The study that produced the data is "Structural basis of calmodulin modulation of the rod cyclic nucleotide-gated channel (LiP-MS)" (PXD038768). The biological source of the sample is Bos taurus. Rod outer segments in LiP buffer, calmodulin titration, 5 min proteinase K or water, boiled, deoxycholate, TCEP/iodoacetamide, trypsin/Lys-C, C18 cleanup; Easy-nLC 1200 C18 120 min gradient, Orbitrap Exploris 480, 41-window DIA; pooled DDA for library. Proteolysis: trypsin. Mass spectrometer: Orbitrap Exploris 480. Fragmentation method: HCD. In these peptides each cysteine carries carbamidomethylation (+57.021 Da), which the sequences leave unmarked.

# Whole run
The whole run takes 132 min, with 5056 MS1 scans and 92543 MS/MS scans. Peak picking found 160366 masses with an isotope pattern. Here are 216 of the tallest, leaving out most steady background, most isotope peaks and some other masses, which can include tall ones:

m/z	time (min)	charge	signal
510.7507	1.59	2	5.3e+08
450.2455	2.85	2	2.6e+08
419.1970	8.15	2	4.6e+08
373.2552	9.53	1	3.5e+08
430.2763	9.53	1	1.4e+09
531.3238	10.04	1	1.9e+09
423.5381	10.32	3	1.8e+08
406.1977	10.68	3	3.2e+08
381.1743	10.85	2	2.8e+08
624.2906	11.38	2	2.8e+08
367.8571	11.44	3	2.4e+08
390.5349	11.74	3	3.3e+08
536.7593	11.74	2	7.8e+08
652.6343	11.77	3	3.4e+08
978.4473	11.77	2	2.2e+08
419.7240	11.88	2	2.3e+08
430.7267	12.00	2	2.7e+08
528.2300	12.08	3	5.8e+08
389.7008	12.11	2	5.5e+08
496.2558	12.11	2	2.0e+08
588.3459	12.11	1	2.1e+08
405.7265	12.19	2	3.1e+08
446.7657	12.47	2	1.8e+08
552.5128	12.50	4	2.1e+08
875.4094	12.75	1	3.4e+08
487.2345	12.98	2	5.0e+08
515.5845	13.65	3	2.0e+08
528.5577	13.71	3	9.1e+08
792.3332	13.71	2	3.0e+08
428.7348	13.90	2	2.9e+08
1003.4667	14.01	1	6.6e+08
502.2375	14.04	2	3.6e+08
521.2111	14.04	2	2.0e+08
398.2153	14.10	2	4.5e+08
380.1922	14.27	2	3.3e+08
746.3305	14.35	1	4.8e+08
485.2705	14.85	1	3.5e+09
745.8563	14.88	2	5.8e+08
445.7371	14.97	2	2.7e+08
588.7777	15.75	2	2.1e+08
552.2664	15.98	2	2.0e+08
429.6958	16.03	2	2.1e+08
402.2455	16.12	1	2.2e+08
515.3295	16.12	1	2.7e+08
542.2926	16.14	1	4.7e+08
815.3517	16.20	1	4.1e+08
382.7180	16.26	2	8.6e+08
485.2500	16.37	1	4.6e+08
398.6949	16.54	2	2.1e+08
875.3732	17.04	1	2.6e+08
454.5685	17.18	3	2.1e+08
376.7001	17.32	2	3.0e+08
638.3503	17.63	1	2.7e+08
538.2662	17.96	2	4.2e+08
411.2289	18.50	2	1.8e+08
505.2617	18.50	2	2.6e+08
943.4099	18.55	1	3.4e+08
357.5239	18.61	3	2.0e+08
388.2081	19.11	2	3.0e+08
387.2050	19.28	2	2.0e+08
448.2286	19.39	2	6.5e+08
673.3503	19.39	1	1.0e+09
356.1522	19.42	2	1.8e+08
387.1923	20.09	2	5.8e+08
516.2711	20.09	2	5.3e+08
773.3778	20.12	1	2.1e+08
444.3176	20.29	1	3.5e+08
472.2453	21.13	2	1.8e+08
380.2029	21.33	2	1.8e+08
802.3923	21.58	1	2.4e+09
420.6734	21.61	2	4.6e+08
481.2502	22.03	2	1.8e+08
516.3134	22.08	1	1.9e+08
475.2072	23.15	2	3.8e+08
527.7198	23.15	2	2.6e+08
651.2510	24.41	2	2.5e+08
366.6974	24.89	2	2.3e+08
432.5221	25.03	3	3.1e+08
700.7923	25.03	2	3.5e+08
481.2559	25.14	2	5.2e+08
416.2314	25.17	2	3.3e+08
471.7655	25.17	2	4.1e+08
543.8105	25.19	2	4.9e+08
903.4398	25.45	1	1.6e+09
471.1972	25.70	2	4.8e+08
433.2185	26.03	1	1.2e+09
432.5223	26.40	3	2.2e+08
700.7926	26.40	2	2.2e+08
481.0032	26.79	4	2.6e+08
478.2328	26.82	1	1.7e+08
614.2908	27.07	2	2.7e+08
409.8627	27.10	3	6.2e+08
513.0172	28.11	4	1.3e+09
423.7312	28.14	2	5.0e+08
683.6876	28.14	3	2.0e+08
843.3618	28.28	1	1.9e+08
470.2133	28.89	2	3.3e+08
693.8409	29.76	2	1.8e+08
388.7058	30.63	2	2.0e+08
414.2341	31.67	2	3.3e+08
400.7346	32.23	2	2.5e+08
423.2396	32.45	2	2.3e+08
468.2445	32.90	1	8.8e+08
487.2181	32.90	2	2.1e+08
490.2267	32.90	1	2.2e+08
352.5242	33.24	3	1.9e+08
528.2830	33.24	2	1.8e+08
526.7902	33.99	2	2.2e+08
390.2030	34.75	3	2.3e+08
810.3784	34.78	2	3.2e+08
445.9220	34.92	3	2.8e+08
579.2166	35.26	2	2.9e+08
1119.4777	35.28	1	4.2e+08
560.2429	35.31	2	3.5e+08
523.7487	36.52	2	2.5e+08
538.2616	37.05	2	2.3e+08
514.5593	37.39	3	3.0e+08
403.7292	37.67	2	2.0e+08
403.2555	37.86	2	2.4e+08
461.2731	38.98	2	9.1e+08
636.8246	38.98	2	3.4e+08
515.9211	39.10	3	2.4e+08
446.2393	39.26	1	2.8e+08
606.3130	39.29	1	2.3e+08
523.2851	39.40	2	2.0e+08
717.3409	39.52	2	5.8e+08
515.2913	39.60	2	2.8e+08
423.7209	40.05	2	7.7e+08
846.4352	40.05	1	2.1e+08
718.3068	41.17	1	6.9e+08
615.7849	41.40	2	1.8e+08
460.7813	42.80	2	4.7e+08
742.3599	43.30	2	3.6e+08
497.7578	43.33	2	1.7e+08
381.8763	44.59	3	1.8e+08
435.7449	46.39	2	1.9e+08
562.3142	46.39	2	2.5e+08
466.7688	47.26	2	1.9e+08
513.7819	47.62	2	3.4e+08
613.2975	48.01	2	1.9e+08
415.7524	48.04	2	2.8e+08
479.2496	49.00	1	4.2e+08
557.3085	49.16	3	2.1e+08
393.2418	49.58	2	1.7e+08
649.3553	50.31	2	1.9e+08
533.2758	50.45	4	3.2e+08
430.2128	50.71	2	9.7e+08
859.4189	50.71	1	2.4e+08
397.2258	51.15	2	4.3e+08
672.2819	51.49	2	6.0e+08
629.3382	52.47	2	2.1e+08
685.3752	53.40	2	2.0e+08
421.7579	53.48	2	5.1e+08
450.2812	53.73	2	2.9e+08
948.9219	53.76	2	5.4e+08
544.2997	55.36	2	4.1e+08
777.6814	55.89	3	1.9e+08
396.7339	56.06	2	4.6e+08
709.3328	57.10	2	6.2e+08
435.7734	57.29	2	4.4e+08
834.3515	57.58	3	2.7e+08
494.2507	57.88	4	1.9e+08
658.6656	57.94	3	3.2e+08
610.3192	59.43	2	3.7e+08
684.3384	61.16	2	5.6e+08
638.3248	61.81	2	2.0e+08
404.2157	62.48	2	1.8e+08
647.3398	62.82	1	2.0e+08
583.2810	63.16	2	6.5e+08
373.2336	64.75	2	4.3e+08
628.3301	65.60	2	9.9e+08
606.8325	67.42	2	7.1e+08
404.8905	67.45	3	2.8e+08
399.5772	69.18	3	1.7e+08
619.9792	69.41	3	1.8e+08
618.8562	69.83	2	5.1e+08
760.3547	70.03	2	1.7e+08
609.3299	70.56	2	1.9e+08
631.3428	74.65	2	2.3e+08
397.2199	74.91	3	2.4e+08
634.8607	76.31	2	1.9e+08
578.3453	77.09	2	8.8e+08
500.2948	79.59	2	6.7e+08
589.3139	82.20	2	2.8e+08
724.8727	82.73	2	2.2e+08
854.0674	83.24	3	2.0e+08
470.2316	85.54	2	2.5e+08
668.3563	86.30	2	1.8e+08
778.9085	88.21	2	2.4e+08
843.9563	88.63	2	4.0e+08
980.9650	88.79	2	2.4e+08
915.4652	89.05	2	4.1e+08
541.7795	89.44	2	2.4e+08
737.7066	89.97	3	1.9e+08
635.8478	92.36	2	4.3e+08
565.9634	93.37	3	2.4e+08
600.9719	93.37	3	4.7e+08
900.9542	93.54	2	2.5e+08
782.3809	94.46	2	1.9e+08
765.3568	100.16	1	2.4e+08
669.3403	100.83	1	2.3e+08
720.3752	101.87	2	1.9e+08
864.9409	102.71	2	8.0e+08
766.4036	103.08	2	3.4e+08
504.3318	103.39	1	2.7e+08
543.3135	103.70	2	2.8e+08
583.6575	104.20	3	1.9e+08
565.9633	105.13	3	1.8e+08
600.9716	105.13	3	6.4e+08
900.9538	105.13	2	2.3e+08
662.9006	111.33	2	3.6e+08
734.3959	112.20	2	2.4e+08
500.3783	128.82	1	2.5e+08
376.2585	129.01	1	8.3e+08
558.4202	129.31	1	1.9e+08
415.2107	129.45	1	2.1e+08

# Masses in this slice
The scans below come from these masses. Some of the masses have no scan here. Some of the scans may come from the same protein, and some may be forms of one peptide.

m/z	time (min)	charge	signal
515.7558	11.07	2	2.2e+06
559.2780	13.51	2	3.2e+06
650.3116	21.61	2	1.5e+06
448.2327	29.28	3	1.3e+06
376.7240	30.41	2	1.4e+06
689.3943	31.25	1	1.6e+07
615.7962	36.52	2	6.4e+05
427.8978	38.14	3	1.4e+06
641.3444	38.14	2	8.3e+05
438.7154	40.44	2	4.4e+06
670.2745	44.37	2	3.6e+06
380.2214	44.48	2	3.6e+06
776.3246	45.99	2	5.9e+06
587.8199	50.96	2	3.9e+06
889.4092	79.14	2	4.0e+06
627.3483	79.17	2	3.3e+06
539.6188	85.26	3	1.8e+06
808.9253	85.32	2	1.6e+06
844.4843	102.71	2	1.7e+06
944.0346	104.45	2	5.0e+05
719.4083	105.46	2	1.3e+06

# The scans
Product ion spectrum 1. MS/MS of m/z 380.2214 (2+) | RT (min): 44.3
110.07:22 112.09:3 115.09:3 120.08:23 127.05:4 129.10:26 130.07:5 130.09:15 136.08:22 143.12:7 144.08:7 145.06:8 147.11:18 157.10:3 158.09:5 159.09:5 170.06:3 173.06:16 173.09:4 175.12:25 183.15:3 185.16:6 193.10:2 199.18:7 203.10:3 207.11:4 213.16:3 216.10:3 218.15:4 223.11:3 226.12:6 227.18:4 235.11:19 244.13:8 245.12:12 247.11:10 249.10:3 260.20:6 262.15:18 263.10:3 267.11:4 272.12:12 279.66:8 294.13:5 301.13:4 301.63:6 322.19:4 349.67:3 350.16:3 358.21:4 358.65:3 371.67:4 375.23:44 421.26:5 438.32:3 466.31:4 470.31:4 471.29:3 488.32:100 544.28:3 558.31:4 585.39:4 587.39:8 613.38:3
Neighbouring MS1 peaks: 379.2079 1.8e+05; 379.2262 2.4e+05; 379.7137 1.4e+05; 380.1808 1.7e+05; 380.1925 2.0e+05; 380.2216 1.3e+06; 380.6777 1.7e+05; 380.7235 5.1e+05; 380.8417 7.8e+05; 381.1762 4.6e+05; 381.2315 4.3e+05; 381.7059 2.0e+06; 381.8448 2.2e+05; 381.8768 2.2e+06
Fragment annotation:
  175.12 y1
  262.15 y2
  375.23 y3
  488.32 y4
  587.39 y5
  173.06 b2
  272.12 b3
  158.09 y1-NH3
  245.12 y2-NH3
  358.21 y3-NH3
  470.31 y4-H2O
  471.29 y4-NH3
  145.06 a2
  244.13 a3
  129.10 internal GV-CO
  157.10 internal GV
  185.16 internal VL-CO
  199.18 internal LL-CO
  213.16 internal VL
  227.18 internal LL
  112.09 R-NH3 immonium
What it could be:
#1 DGVLLSR - 0.95
Protein: Tetraspanin-18 (TSPAN18, Q58CY8)

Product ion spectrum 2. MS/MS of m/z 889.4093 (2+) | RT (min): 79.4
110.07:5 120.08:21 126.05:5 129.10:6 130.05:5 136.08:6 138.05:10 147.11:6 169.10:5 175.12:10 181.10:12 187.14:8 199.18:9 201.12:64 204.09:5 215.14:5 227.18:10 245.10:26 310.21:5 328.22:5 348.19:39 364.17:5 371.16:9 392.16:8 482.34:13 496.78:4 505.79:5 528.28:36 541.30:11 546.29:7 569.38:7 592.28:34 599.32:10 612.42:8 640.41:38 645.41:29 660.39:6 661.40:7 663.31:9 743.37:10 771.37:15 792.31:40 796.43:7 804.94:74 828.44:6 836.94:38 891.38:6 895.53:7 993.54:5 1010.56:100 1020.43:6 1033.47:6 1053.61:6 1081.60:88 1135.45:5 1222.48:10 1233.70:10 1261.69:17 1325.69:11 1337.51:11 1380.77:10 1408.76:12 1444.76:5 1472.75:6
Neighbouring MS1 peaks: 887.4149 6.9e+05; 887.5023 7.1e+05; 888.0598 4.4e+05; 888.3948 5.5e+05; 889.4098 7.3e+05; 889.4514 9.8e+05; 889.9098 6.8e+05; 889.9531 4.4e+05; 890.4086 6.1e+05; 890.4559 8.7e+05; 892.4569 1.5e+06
Fragment annotation:
  175.12 y1
  792.31 y6
  891.38 y7
  1020.43 y8
  1135.45 y9
  1222.48 y10
  1337.51 y11
  227.18 b2
  328.22 b3
  310.21 b3-H2O
  199.18 a2
What it could be:
#1 LLTLDSDEVPEACCR - 0.90
Protein: Tetraspanin-18 (TSPAN18, Q58CY8)

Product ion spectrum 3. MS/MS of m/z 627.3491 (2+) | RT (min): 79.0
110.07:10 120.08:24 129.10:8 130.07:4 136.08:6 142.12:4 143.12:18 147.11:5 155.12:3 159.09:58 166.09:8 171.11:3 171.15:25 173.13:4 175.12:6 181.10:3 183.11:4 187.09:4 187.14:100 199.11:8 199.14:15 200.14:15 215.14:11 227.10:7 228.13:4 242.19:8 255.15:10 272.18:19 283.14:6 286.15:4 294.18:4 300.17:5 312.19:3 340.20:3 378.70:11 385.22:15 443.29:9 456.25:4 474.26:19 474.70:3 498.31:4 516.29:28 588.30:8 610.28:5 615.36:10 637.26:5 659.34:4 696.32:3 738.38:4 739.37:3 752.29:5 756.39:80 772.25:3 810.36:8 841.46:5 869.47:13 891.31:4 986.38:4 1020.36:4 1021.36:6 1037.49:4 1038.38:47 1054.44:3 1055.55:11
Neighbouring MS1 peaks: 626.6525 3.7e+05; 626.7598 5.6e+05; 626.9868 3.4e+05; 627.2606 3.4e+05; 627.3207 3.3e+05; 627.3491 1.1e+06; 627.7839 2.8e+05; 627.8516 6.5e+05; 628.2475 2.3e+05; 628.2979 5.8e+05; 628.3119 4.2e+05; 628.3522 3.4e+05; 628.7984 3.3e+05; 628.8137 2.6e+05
Fragment annotation:
  147.11 y1
  474.26 y4
  588.30 y5
  659.34 y6
  756.39 y7
  378.70 y7++
  869.47 y8
  1055.55 y9
  199.14 b2
  385.22 b3
  498.31 b4
  129.10 y1-H2O
  456.25 y4-H2O
  738.38 y7-H2O
  739.37 y7-NH3
  171.15 a2
  283.14 internal PAN
  610.28 internal PANPTE
  159.09 W immonium
What it could be:
#1 VVWLPANPTEK - 0.99
Protein: Microtubule associated protein 1A (MAP1A, A0A3Q1M9Z4)

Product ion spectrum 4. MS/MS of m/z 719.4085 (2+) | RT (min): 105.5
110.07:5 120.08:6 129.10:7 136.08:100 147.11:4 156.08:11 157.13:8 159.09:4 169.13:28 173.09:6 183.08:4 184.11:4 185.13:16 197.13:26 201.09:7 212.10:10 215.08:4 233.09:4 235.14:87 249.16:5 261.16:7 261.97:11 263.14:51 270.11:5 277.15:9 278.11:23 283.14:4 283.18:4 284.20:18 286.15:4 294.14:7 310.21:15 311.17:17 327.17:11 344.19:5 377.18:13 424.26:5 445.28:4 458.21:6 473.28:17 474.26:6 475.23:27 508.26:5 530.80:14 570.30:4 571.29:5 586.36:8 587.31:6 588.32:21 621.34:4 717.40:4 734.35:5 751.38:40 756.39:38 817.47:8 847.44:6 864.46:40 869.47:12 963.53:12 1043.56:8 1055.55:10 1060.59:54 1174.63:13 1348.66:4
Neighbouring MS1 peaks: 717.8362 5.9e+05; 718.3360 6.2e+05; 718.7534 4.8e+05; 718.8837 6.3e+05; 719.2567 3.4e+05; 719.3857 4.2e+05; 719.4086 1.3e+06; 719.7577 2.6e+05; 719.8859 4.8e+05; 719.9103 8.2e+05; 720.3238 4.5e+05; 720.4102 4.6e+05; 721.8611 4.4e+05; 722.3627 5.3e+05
Relative to scan 3, this peptide measures about 184.12 Da heavier. The peaks in common include that scan's y1, y4, y7, y8 and y9.
Fragment annotation:
  147.11 y1
  474.26 y4
  756.39 y7
  869.47 y8
  1055.55 y9
  185.13 b2
  284.20 b3
  129.10 y1-H2O
  157.13 a2
  159.09 W immonium
What it could be:
#1 ALVVWLPANPTEK - 0.85
Protein: Microtubule associated protein 1A (MAP1A, A0A3Q1M9Z4)

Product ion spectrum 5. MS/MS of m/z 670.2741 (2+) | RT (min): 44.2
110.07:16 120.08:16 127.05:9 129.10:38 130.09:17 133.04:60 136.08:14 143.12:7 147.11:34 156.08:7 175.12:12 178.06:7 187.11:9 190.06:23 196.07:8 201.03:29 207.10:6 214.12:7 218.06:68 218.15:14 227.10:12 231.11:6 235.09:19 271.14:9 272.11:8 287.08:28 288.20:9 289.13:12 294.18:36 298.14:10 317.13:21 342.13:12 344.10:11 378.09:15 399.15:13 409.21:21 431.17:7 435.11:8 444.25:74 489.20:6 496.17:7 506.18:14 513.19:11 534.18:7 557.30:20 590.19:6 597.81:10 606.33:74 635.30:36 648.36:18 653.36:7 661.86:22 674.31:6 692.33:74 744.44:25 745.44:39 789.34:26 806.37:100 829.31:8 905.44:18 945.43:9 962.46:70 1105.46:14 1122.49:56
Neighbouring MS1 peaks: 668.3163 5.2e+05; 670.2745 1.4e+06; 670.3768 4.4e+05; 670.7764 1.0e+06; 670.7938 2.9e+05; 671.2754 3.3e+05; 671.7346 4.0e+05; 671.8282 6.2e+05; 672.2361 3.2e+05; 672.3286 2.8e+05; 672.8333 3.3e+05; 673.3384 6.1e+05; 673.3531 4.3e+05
Fragment annotation:
  147.11 y1
  294.18 y2
  409.21 y3
  635.30 y5
  692.33 y6
  806.37 y7
  905.44 y8
  962.46 y9
  1122.49 y10
  218.06 b2
  378.09 b3
  435.11 b4
  534.18 b5
  129.10 y1-H2O
  130.09 y1-NH3
  674.31 y6-H2O
  789.34 y7-NH3
  945.43 y9-NH3
  1105.46 y10-NH3
  190.06 a2
  506.18 a5
  214.12 internal VN
  227.10 internal PE
  271.14 internal GVN
  317.13 internal CGV
  342.13 internal PED
  399.15 internal GPED
  431.17 internal CGVN
  489.20 internal PEDF
  120.08 F immonium
  133.04 C(cam) immonium
What it could be:
#1 GCCGVNGPEDFK - 0.99
Protein: Tetraspanin-18 (TSPAN18, Q58CY8)

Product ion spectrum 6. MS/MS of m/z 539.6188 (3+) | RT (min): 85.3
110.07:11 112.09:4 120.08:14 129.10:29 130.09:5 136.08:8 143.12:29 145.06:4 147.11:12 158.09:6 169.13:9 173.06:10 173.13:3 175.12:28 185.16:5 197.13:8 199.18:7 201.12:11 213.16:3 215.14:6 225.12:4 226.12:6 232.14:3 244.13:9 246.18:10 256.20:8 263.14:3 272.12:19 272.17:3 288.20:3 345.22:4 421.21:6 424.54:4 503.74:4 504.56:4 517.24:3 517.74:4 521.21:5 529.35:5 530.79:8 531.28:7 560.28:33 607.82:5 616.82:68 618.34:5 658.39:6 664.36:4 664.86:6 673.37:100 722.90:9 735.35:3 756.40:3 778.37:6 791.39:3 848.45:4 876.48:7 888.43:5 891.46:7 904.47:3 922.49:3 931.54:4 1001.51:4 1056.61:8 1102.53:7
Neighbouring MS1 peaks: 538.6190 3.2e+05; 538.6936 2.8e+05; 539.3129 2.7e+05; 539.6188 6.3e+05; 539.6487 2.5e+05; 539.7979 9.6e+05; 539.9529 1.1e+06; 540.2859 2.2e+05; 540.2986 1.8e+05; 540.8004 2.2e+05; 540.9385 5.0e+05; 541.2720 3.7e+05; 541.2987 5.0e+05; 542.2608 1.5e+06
Compared with scan 1, the neutral mass is about 857.41 Da heavier. The peaks in common include that scan's b2, b3 and y1.
Fragment annotation:
  175.12 y1
  232.14 y2
  345.22 y3
  618.34 y5
  560.28 y9++
  616.82 y10++
  673.37 y11++
  722.90 y12++
  173.06 b2
  272.12 b3
  158.09 y1-NH3
  1102.53 y9-NH3
  607.82 y10-H2O++
  664.36 y11-H2O++
  664.86 y11-NH3++
  145.06 a2
  244.13 a3
  173.13 internal LS-CO
  185.16 internal VL-CO
  201.12 internal LS
  213.16 internal VL
  112.09 R-NH3 immonium
What it could be:
#1 DGVLLSREECLLGR - 0.99
Protein: Tetraspanin-18 (TSPAN18, Q58CY8)

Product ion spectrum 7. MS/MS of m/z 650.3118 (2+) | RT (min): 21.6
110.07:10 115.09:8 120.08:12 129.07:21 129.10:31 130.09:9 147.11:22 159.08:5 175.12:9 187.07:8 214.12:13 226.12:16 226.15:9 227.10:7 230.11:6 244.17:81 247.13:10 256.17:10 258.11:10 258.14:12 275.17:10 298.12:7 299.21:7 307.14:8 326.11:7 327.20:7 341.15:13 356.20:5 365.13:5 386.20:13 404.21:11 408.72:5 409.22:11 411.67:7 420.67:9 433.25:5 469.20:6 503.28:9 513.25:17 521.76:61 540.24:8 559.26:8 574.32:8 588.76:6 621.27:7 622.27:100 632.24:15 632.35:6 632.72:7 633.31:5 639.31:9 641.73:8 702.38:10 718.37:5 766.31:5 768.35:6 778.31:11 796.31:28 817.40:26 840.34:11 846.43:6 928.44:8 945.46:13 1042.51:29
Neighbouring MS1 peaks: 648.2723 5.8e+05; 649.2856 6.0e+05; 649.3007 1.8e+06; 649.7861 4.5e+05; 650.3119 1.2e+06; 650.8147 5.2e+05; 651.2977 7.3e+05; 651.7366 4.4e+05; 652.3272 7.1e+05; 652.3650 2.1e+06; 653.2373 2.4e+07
Fragment annotation:
  147.11 y1
  275.17 y2
  404.21 y3
  503.28 y4
  574.32 y5
  702.38 y6
  817.40 y7
  945.46 y8
  1042.51 y9
  521.76 y9++
  129.07 b2
  258.11 b3
  129.10 y1-H2O
  130.09 y1-NH3
  258.14 y2-NH3
  386.20 y3-H2O
  928.44 y8-NH3
  513.25 y9-NH3++
  230.11 a3
  341.15 internal PQD
  469.20 internal PQDQ
  540.24 internal PQDQA
  639.31 internal PQDQAV
What it could be:
#1 AGEPQDQAVEQK - 0.99
Protein: Microtubule associated protein 1A (MAP1A, A0A3Q1M9Z4)

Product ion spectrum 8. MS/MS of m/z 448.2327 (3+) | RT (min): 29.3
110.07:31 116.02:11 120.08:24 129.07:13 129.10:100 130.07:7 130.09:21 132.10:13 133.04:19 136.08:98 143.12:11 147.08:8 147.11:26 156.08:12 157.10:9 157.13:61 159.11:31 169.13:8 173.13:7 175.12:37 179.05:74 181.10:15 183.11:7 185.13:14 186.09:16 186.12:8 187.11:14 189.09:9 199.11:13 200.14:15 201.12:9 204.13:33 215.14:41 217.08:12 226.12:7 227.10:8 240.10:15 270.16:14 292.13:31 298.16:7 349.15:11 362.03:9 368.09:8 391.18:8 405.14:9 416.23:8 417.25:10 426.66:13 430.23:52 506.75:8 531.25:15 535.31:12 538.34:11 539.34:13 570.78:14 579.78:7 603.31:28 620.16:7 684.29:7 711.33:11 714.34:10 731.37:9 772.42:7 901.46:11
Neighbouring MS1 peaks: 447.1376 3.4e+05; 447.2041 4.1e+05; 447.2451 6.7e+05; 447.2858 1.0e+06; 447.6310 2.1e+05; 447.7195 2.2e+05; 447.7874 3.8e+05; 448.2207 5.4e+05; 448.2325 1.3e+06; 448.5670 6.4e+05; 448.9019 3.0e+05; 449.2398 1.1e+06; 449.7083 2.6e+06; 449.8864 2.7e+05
Fragment annotation:
  147.11 y1
  204.13 y2
  430.23 y4
  772.42 y7
  901.46 y8
  579.78 y10++
  185.13 b2
  129.10 y1-H2O
  130.09 y1-NH3
  186.12 y2-H2O
  187.11 y2-NH3
  506.75 y9-NH3++
  570.78 y10-H2O++
  157.13 a2
What it could be:
#1 ALEQEDKVPEGK - 0.99
Protein: Microtubule associated protein 1A (MAP1A, A0A3Q1M9Z4)

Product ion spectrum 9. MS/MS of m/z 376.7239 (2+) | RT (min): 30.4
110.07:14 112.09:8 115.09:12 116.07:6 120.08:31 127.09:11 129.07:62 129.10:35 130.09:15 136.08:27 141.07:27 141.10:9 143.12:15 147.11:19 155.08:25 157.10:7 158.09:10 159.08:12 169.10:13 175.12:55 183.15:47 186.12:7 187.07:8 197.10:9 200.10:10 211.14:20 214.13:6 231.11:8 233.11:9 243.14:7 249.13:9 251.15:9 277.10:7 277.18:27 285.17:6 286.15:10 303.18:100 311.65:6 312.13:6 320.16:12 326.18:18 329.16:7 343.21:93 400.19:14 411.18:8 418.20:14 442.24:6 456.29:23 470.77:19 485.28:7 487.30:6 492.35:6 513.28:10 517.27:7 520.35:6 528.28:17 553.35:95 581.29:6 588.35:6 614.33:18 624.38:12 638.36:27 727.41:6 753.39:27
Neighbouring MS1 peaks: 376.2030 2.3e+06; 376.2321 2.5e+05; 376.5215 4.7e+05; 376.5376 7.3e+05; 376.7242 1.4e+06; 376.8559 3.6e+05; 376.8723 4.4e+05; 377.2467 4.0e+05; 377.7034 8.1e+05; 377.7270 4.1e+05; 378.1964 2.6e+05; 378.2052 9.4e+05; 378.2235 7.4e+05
Fragment annotation:
  175.12 y1
  343.21 y3
  456.29 y4
  553.35 y5
  277.18 y5++
  624.38 y6
  129.07 b2
  200.10 b3
  158.09 y1-NH3
  326.18 y3-NH3
  112.09 R-NH3 immonium
What it could be:
#1 GAAPLPAR - 0.98
Protein: Microtubule associated protein 1A (MAP1A, A0A3Q1M9Z4)

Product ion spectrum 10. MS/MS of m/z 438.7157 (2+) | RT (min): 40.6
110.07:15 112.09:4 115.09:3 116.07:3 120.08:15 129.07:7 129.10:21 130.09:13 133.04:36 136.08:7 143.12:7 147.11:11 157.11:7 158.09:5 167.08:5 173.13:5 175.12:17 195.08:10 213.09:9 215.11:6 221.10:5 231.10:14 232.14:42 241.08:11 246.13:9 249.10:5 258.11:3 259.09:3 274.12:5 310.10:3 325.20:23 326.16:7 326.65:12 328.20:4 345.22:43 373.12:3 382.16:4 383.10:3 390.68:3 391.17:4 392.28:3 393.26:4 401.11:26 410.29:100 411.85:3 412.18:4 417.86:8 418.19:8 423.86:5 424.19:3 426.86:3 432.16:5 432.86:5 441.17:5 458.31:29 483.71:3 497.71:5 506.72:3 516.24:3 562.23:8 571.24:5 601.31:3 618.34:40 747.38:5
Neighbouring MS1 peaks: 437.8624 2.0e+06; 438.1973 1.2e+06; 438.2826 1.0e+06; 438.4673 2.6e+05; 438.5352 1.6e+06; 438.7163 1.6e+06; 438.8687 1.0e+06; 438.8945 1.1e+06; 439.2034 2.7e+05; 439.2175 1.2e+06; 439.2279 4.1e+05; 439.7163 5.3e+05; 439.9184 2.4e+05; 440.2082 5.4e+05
Relative to scan 6, the neutral mass is about 740.42 Da lighter. Recurring here: that scan's y1, y2, y3 and y5.
Fragment annotation:
  175.12 y1
  232.14 y2
  345.22 y3
  458.31 y4
  618.34 y5
  747.38 y6
  259.09 b2
  157.11 y1-H2O
  158.09 y1-NH3
  215.11 y2-NH3
  328.20 y3-NH3
  601.31 y5-NH3
  241.08 b2-H2O
  401.11 b3-H2O
  231.10 a2
  112.09 R-NH3 immonium
  133.04 C(cam) immonium
What it could be:
#1 EECLLGR - 0.99
Protein: Tetraspanin-18 (TSPAN18, Q58CY8)

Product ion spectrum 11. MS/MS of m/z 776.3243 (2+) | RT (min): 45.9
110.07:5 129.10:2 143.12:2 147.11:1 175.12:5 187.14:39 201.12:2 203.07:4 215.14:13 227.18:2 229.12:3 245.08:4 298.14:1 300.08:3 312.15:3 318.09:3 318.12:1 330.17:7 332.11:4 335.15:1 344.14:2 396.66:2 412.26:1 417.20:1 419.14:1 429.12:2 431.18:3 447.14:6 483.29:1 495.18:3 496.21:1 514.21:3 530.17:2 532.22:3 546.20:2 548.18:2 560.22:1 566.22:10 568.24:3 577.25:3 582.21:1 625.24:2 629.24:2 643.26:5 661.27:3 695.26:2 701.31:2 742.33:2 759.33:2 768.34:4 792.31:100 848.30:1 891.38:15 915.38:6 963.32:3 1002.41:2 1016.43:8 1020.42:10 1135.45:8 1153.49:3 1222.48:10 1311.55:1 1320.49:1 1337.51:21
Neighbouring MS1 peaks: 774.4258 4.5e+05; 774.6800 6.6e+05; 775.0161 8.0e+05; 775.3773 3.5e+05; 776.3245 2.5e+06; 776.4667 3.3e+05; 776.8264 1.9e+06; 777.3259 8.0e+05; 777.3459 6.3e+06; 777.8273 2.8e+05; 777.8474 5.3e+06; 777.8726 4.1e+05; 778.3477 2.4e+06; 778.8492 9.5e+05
Relative to scan 2, the neutral mass is about 226.17 Da lighter. Shared peaks include scan 2's y1, y6, y7, y8, y9, y10 and y11.
Fragment annotation:
  175.12 y1
  335.15 y2
  495.18 y3
  566.22 y4
  695.26 y5
  792.31 y6
  396.66 y6++
  891.38 y7
  1020.42 y8
  1135.45 y9
  1222.48 y10
  1337.51 y11
  215.14 b2
  330.17 b3
  417.20 b4
  532.22 b5
  661.27 b6
  318.12 y2-NH3
  1002.41 y8-H2O
  1320.49 y11-NH3
  312.15 b3-H2O
  514.21 b5-H2O
  643.26 b6-H2O
  742.33 b7-H2O
  187.14 a2
  201.12 internal LD-CO
  203.07 internal DS
  229.12 internal LD
  245.08 internal DE
  298.14 internal PEA
  300.08 internal DSD-H2O
  318.09 internal DSD
  332.11 internal SDE
  344.14 internal DEV
  431.18 internal LDSD
  447.14 internal DSDE
What it could be:
#1 TLDSDEVPEACCR - 0.99
Protein: Tetraspanin-18 (TSPAN18, Q58CY8)

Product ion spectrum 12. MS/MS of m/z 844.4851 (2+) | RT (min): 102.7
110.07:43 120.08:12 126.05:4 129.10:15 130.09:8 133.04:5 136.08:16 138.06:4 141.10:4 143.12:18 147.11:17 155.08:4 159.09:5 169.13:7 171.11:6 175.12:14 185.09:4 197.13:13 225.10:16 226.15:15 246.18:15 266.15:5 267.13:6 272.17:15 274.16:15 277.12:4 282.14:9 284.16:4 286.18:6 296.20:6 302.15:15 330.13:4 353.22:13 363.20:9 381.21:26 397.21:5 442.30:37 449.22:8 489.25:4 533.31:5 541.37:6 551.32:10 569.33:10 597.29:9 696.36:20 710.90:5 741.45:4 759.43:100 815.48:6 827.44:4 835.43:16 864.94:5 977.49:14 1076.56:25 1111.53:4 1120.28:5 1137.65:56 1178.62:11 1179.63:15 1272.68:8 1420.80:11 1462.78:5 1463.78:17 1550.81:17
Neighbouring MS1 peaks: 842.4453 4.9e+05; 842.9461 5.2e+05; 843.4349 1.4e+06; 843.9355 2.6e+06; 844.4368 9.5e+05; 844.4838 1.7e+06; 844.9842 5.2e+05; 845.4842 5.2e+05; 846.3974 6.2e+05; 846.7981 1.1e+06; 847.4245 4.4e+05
Fragment annotation:
  147.11 y1
  246.18 y2
  442.30 y4
  541.37 y5
  741.45 y7
  1137.65 y11
  569.33 y11++
  1420.80 y14
  710.90 y14++
  759.43 y15++
  171.11 b2
  551.32 b6
  129.10 y1-H2O
  130.09 y1-NH3
  533.31 b6-H2O
  143.12 a2
  266.15 internal APP
  282.14 internal PPS
  284.16 internal PSV
  296.20 internal VPV
  330.13 internal EAE
  381.21 internal PPSV
  397.21 internal PGLE
  597.29 internal PGLEAE
What it could be:
#1 VAPPSVPGLEAEVPVVK - 0.99
Protein: Microtubule associated protein 1A (MAP1A, A0A3Q1M9Z4)

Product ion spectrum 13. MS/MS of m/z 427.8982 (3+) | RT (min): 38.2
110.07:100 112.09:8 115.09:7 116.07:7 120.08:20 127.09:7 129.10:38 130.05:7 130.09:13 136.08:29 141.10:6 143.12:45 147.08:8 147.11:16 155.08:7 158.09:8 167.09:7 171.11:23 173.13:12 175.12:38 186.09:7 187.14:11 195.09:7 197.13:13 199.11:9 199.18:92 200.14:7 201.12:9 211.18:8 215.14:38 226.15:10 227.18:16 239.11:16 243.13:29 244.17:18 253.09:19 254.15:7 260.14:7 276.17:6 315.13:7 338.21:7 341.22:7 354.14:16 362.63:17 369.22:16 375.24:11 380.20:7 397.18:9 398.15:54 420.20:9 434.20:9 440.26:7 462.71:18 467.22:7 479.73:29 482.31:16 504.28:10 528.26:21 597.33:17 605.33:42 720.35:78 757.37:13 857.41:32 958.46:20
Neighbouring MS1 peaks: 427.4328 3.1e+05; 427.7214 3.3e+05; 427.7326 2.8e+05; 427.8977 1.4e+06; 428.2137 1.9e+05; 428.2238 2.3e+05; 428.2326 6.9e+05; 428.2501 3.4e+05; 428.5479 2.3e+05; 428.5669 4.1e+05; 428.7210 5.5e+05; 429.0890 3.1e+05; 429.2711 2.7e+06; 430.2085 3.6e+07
Fragment annotation:
  175.12 y1
  276.17 y2
  375.24 y3
  504.28 y4
  605.33 y5
  720.35 y6
  857.41 y7
  958.46 y8
  479.73 y8++
  528.26 y9++
  227.18 b2
  158.09 y1-NH3
  420.20 y7-H2O++
  199.18 a2
  171.11 internal PT-CO
  173.13 internal VT-CO
  199.11 internal PT
  201.12 internal VT
  239.11 internal TH
  253.09 internal HD
  354.14 internal THD
  110.07 H immonium
  112.09 R-NH3 immonium
What it could be:
#1 LIPTHDTEVTR - 0.99
Protein: Microtubule associated protein 1A (MAP1A, A0A3Q1M9Z4)

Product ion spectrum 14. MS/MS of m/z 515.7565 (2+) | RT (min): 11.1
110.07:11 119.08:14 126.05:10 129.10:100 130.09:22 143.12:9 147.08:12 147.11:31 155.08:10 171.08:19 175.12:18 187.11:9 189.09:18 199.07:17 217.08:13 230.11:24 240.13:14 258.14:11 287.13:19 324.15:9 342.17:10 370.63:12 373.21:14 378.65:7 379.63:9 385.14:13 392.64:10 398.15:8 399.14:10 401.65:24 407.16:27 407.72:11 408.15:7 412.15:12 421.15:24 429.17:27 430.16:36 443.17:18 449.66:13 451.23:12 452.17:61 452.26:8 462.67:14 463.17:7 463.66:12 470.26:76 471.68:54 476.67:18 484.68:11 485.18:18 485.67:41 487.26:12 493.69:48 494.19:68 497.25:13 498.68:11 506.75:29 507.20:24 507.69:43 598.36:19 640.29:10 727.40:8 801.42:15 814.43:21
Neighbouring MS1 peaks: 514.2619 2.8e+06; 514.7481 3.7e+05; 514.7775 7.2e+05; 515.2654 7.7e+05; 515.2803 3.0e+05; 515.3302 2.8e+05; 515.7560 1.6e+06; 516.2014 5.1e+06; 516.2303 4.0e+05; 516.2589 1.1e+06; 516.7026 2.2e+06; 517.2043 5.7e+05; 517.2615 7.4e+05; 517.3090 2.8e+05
Fragment annotation:
  147.11 y1
  373.21 y3
  470.26 y4
  598.36 y5
  727.40 y6
  814.43 y7
  407.72 y7++
  451.23 y8++
  217.08 b2
  129.10 y1-H2O
  130.09 y1-NH3
  258.14 y2-H2O
  199.07 b2-H2O
  640.29 b6-H2O
  189.09 a2
  506.75 prec-H2O++
  324.15 internal PPE
What it could be:
#1 ESSEKPPEK - 0.99
Protein: Microtubule associated protein 1A (MAP1A, A0A3Q1M9Z4)

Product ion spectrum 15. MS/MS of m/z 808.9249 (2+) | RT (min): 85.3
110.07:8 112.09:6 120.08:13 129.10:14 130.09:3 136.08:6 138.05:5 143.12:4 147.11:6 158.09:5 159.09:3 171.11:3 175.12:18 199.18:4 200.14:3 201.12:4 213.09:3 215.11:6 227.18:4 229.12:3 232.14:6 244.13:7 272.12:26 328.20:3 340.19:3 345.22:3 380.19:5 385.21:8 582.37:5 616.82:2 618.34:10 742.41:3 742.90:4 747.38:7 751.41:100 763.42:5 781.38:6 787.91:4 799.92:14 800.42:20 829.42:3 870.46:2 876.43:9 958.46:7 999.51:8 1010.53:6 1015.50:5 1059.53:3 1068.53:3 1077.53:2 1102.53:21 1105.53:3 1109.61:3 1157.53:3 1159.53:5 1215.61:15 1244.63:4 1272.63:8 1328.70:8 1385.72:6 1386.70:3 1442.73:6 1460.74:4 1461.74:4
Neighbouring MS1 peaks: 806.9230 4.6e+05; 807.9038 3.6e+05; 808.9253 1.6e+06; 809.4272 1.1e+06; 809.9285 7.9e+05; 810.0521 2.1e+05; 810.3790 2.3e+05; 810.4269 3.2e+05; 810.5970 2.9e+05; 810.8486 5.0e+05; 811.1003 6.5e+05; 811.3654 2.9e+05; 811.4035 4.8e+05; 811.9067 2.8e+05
The same neutral mass as scan 6, in a different charge state and at about the same time. The peaks in common include that scan's b3, y1, y2, y3, y5 and y10++.
Fragment annotation:
  175.12 y1
  232.14 y2
  345.22 y3
  618.34 y5
  747.38 y6
  876.43 y7
  616.82 y10++
  751.41 y13++
  272.12 b3
  385.21 b4
  870.46 b8
  999.51 b9
  1159.53 b10
  1272.63 b11
  1385.72 b12
  1442.73 b13
  158.09 y1-NH3
  215.11 y2-NH3
  328.20 y3-NH3
  1015.50 y8-NH3
  1102.53 y9-NH3
  1215.61 y10-NH3
  1328.70 y11-NH3
  742.41 y13-H2O++
  742.90 y13-NH3++
  244.13 a3
  1244.63 a11
  799.92 prec-H2O++
  800.42 prec-NH3++
  143.12 internal LG-CO
  171.11 internal LG
  199.18 internal LL-CO
  201.12 internal LS
  227.18 internal LL
  112.09 R-NH3 immonium
What it could be:
#1 DGVLLSREECLLGR - 0.99
Protein: Tetraspanin-18 (TSPAN18, Q58CY8)

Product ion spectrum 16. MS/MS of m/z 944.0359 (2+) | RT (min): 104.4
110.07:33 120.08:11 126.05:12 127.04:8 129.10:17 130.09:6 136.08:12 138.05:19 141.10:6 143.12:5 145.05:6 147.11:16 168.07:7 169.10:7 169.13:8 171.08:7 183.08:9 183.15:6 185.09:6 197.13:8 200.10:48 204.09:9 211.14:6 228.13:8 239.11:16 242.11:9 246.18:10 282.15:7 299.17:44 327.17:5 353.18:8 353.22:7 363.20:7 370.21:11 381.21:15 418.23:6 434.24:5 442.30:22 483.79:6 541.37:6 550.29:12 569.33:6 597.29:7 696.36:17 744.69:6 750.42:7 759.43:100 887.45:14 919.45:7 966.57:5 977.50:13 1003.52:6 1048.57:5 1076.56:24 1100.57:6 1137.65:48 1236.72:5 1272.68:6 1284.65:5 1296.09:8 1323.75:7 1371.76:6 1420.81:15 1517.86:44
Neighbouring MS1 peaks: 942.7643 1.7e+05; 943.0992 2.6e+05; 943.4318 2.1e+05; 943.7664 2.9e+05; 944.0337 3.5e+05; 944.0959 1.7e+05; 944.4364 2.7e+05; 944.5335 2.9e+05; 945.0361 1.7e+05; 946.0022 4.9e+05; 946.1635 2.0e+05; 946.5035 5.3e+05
Relative to scan 12, the neutral mass is about 199.10 Da heavier. Shared peaks include that scan's y1, y2, y4, y5, y11, y11++, y14 and y15++. Moved by the same mass: scan 12's b2 to 370.21 (b4 here), b6 to 750.42 (b8 here).
Fragment annotation:
  147.11 y1
  246.18 y2
  442.30 y4
  541.37 y5
  1137.65 y11
  569.33 y11++
  1236.72 y12
  1323.75 y13
  1420.81 y14
  1517.86 y15
  759.43 y15++
  200.10 b2
  299.17 b3
  370.21 b4
  750.42 b8
  129.10 y1-H2O
  130.09 y1-NH3
  183.08 b2-NH3
  282.15 b3-NH3
  353.18 b4-NH3
  887.45 b10-NH3
  141.10 internal AP-CO
  169.10 internal AP
  169.13 internal VP-CO
  185.09 internal PS
  197.13 internal VP
  228.13 internal QV
  381.21 internal PPSV
  597.29 internal PGLEAE
What it could be:
#1 AQVAPPSVPGLEAEVPVVK - 0.99
Protein: Microtubule associated protein 1A (MAP1A, A0A3Q1M9Z4)

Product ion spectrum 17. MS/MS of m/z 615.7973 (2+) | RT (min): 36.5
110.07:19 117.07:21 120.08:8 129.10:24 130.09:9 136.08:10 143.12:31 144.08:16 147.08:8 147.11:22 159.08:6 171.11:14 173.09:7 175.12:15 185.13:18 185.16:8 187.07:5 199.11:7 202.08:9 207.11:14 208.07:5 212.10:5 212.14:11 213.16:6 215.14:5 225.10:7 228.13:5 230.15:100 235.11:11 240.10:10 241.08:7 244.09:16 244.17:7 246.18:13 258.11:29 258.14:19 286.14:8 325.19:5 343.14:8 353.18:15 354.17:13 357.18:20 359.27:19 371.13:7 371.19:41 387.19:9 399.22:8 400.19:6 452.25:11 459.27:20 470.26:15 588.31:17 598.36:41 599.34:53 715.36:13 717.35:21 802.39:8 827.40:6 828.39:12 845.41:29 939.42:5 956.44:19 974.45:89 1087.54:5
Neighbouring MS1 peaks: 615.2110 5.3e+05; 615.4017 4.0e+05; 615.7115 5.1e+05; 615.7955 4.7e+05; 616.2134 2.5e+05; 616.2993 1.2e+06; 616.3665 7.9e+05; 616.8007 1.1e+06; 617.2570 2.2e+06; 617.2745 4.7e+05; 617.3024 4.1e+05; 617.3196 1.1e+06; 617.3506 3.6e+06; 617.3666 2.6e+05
Fragment annotation:
  147.11 y1
  715.36 y6
  802.39 y7
  171.11 b2
  129.10 y1-H2O
  130.09 y1-NH3
  143.12 a2
What it could be:
#1 GLEESPVQEDK - 0.75
Protein: Microtubule associated protein 1A (MAP1A, A0A3Q1M9Z4), if the peptide is right

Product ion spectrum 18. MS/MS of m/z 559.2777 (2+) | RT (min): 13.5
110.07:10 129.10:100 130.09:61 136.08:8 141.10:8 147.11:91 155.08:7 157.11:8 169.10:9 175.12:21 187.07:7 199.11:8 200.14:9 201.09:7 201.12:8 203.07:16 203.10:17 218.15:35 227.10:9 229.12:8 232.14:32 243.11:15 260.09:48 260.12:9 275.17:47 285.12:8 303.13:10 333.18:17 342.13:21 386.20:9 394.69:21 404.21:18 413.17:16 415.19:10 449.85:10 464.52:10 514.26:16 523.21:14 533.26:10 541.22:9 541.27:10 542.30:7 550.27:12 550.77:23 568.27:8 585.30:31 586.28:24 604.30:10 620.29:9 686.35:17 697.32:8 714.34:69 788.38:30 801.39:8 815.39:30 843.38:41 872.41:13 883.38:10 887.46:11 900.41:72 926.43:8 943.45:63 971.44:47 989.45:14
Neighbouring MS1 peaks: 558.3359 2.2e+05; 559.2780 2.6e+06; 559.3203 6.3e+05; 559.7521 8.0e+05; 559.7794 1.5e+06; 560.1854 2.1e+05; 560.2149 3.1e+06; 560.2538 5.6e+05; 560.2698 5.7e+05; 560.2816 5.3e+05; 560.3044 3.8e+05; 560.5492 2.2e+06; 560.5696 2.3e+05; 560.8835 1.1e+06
Fragment annotation:
  147.11 y1
  218.15 y2
  275.17 y3
  404.21 y4
  533.26 y5
  604.30 y6
  415.19 b3
  514.26 b4
  585.30 b5
  714.34 b6
  843.38 b7
  900.41 b8
  971.44 b9
  129.10 y1-H2O
  130.09 y1-NH3
  200.14 y2-H2O
  201.12 y2-NH3
  386.20 y4-H2O
  586.28 y6-H2O
  568.27 b5-NH3
  697.32 b6-NH3
  883.38 b8-NH3
  686.35 a6
  815.39 a7
  872.41 a8
  943.45 a9
  550.27 prec-H2O++
  550.77 prec-NH3++
  187.07 internal EG
  201.09 internal AE
  229.12 internal EV
What it could be:
#1 REEVAEEGAK - 0.99
Protein: Microtubule associated protein 1A (MAP1A, A0A3Q1M9Z4)

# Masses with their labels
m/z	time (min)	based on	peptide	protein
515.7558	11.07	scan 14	ESSEKPPEK	MAP1A
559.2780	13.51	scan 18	REEVAEEGAK	MAP1A
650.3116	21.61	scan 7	AGEPQDQAVEQK	MAP1A
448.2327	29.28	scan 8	ALEQEDKVPEGK	MAP1A
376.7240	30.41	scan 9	GAAPLPAR	MAP1A
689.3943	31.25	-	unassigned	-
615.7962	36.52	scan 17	GLEESPVQEDK (uncertain)	MAP1A, if the peptide is right
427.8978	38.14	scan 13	LIPTHDTEVTR	MAP1A
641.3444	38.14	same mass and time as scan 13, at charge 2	LIPTHDTEVTR	MAP1A
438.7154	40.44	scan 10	EECLLGR	TSPAN18
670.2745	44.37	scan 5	GCCGVNGPEDFK	TSPAN18
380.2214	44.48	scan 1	DGVLLSR	TSPAN18
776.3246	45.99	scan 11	TLDSDEVPEACCR	TSPAN18
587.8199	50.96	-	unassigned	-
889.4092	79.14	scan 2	LLTLDSDEVPEACCR	TSPAN18
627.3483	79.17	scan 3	VVWLPANPTEK	MAP1A
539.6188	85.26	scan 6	DGVLLSREECLLGR	TSPAN18
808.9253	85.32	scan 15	DGVLLSREECLLGR	TSPAN18
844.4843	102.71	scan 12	VAPPSVPGLEAEVPVVK	MAP1A
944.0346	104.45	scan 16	AQVAPPSVPGLEAEVPVVK	MAP1A
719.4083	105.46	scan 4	ALVVWLPANPTEK	MAP1A

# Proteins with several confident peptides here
- Scans 1, 2, 5, 6, 10, 11 and 15: 6 peptides of Tetraspanin-18 (TSPAN18, Q58CY8). These scans cover residues 146-157, 164-178 and 185-198 of its 249 residues.
- Scans 3, 4, 7, 8, 9, 12, 13, 14, 16 and 18: 10 peptides of Microtubule associated protein 1A (MAP1A, A0A3Q1M9Z4). These scans cover residues 487-499, 575-584, 603-611, 748-755, 803-821, 1634-1645, 1795-1806 and 3074-3084 of its 3122 residues. Scan 17 may belong here too.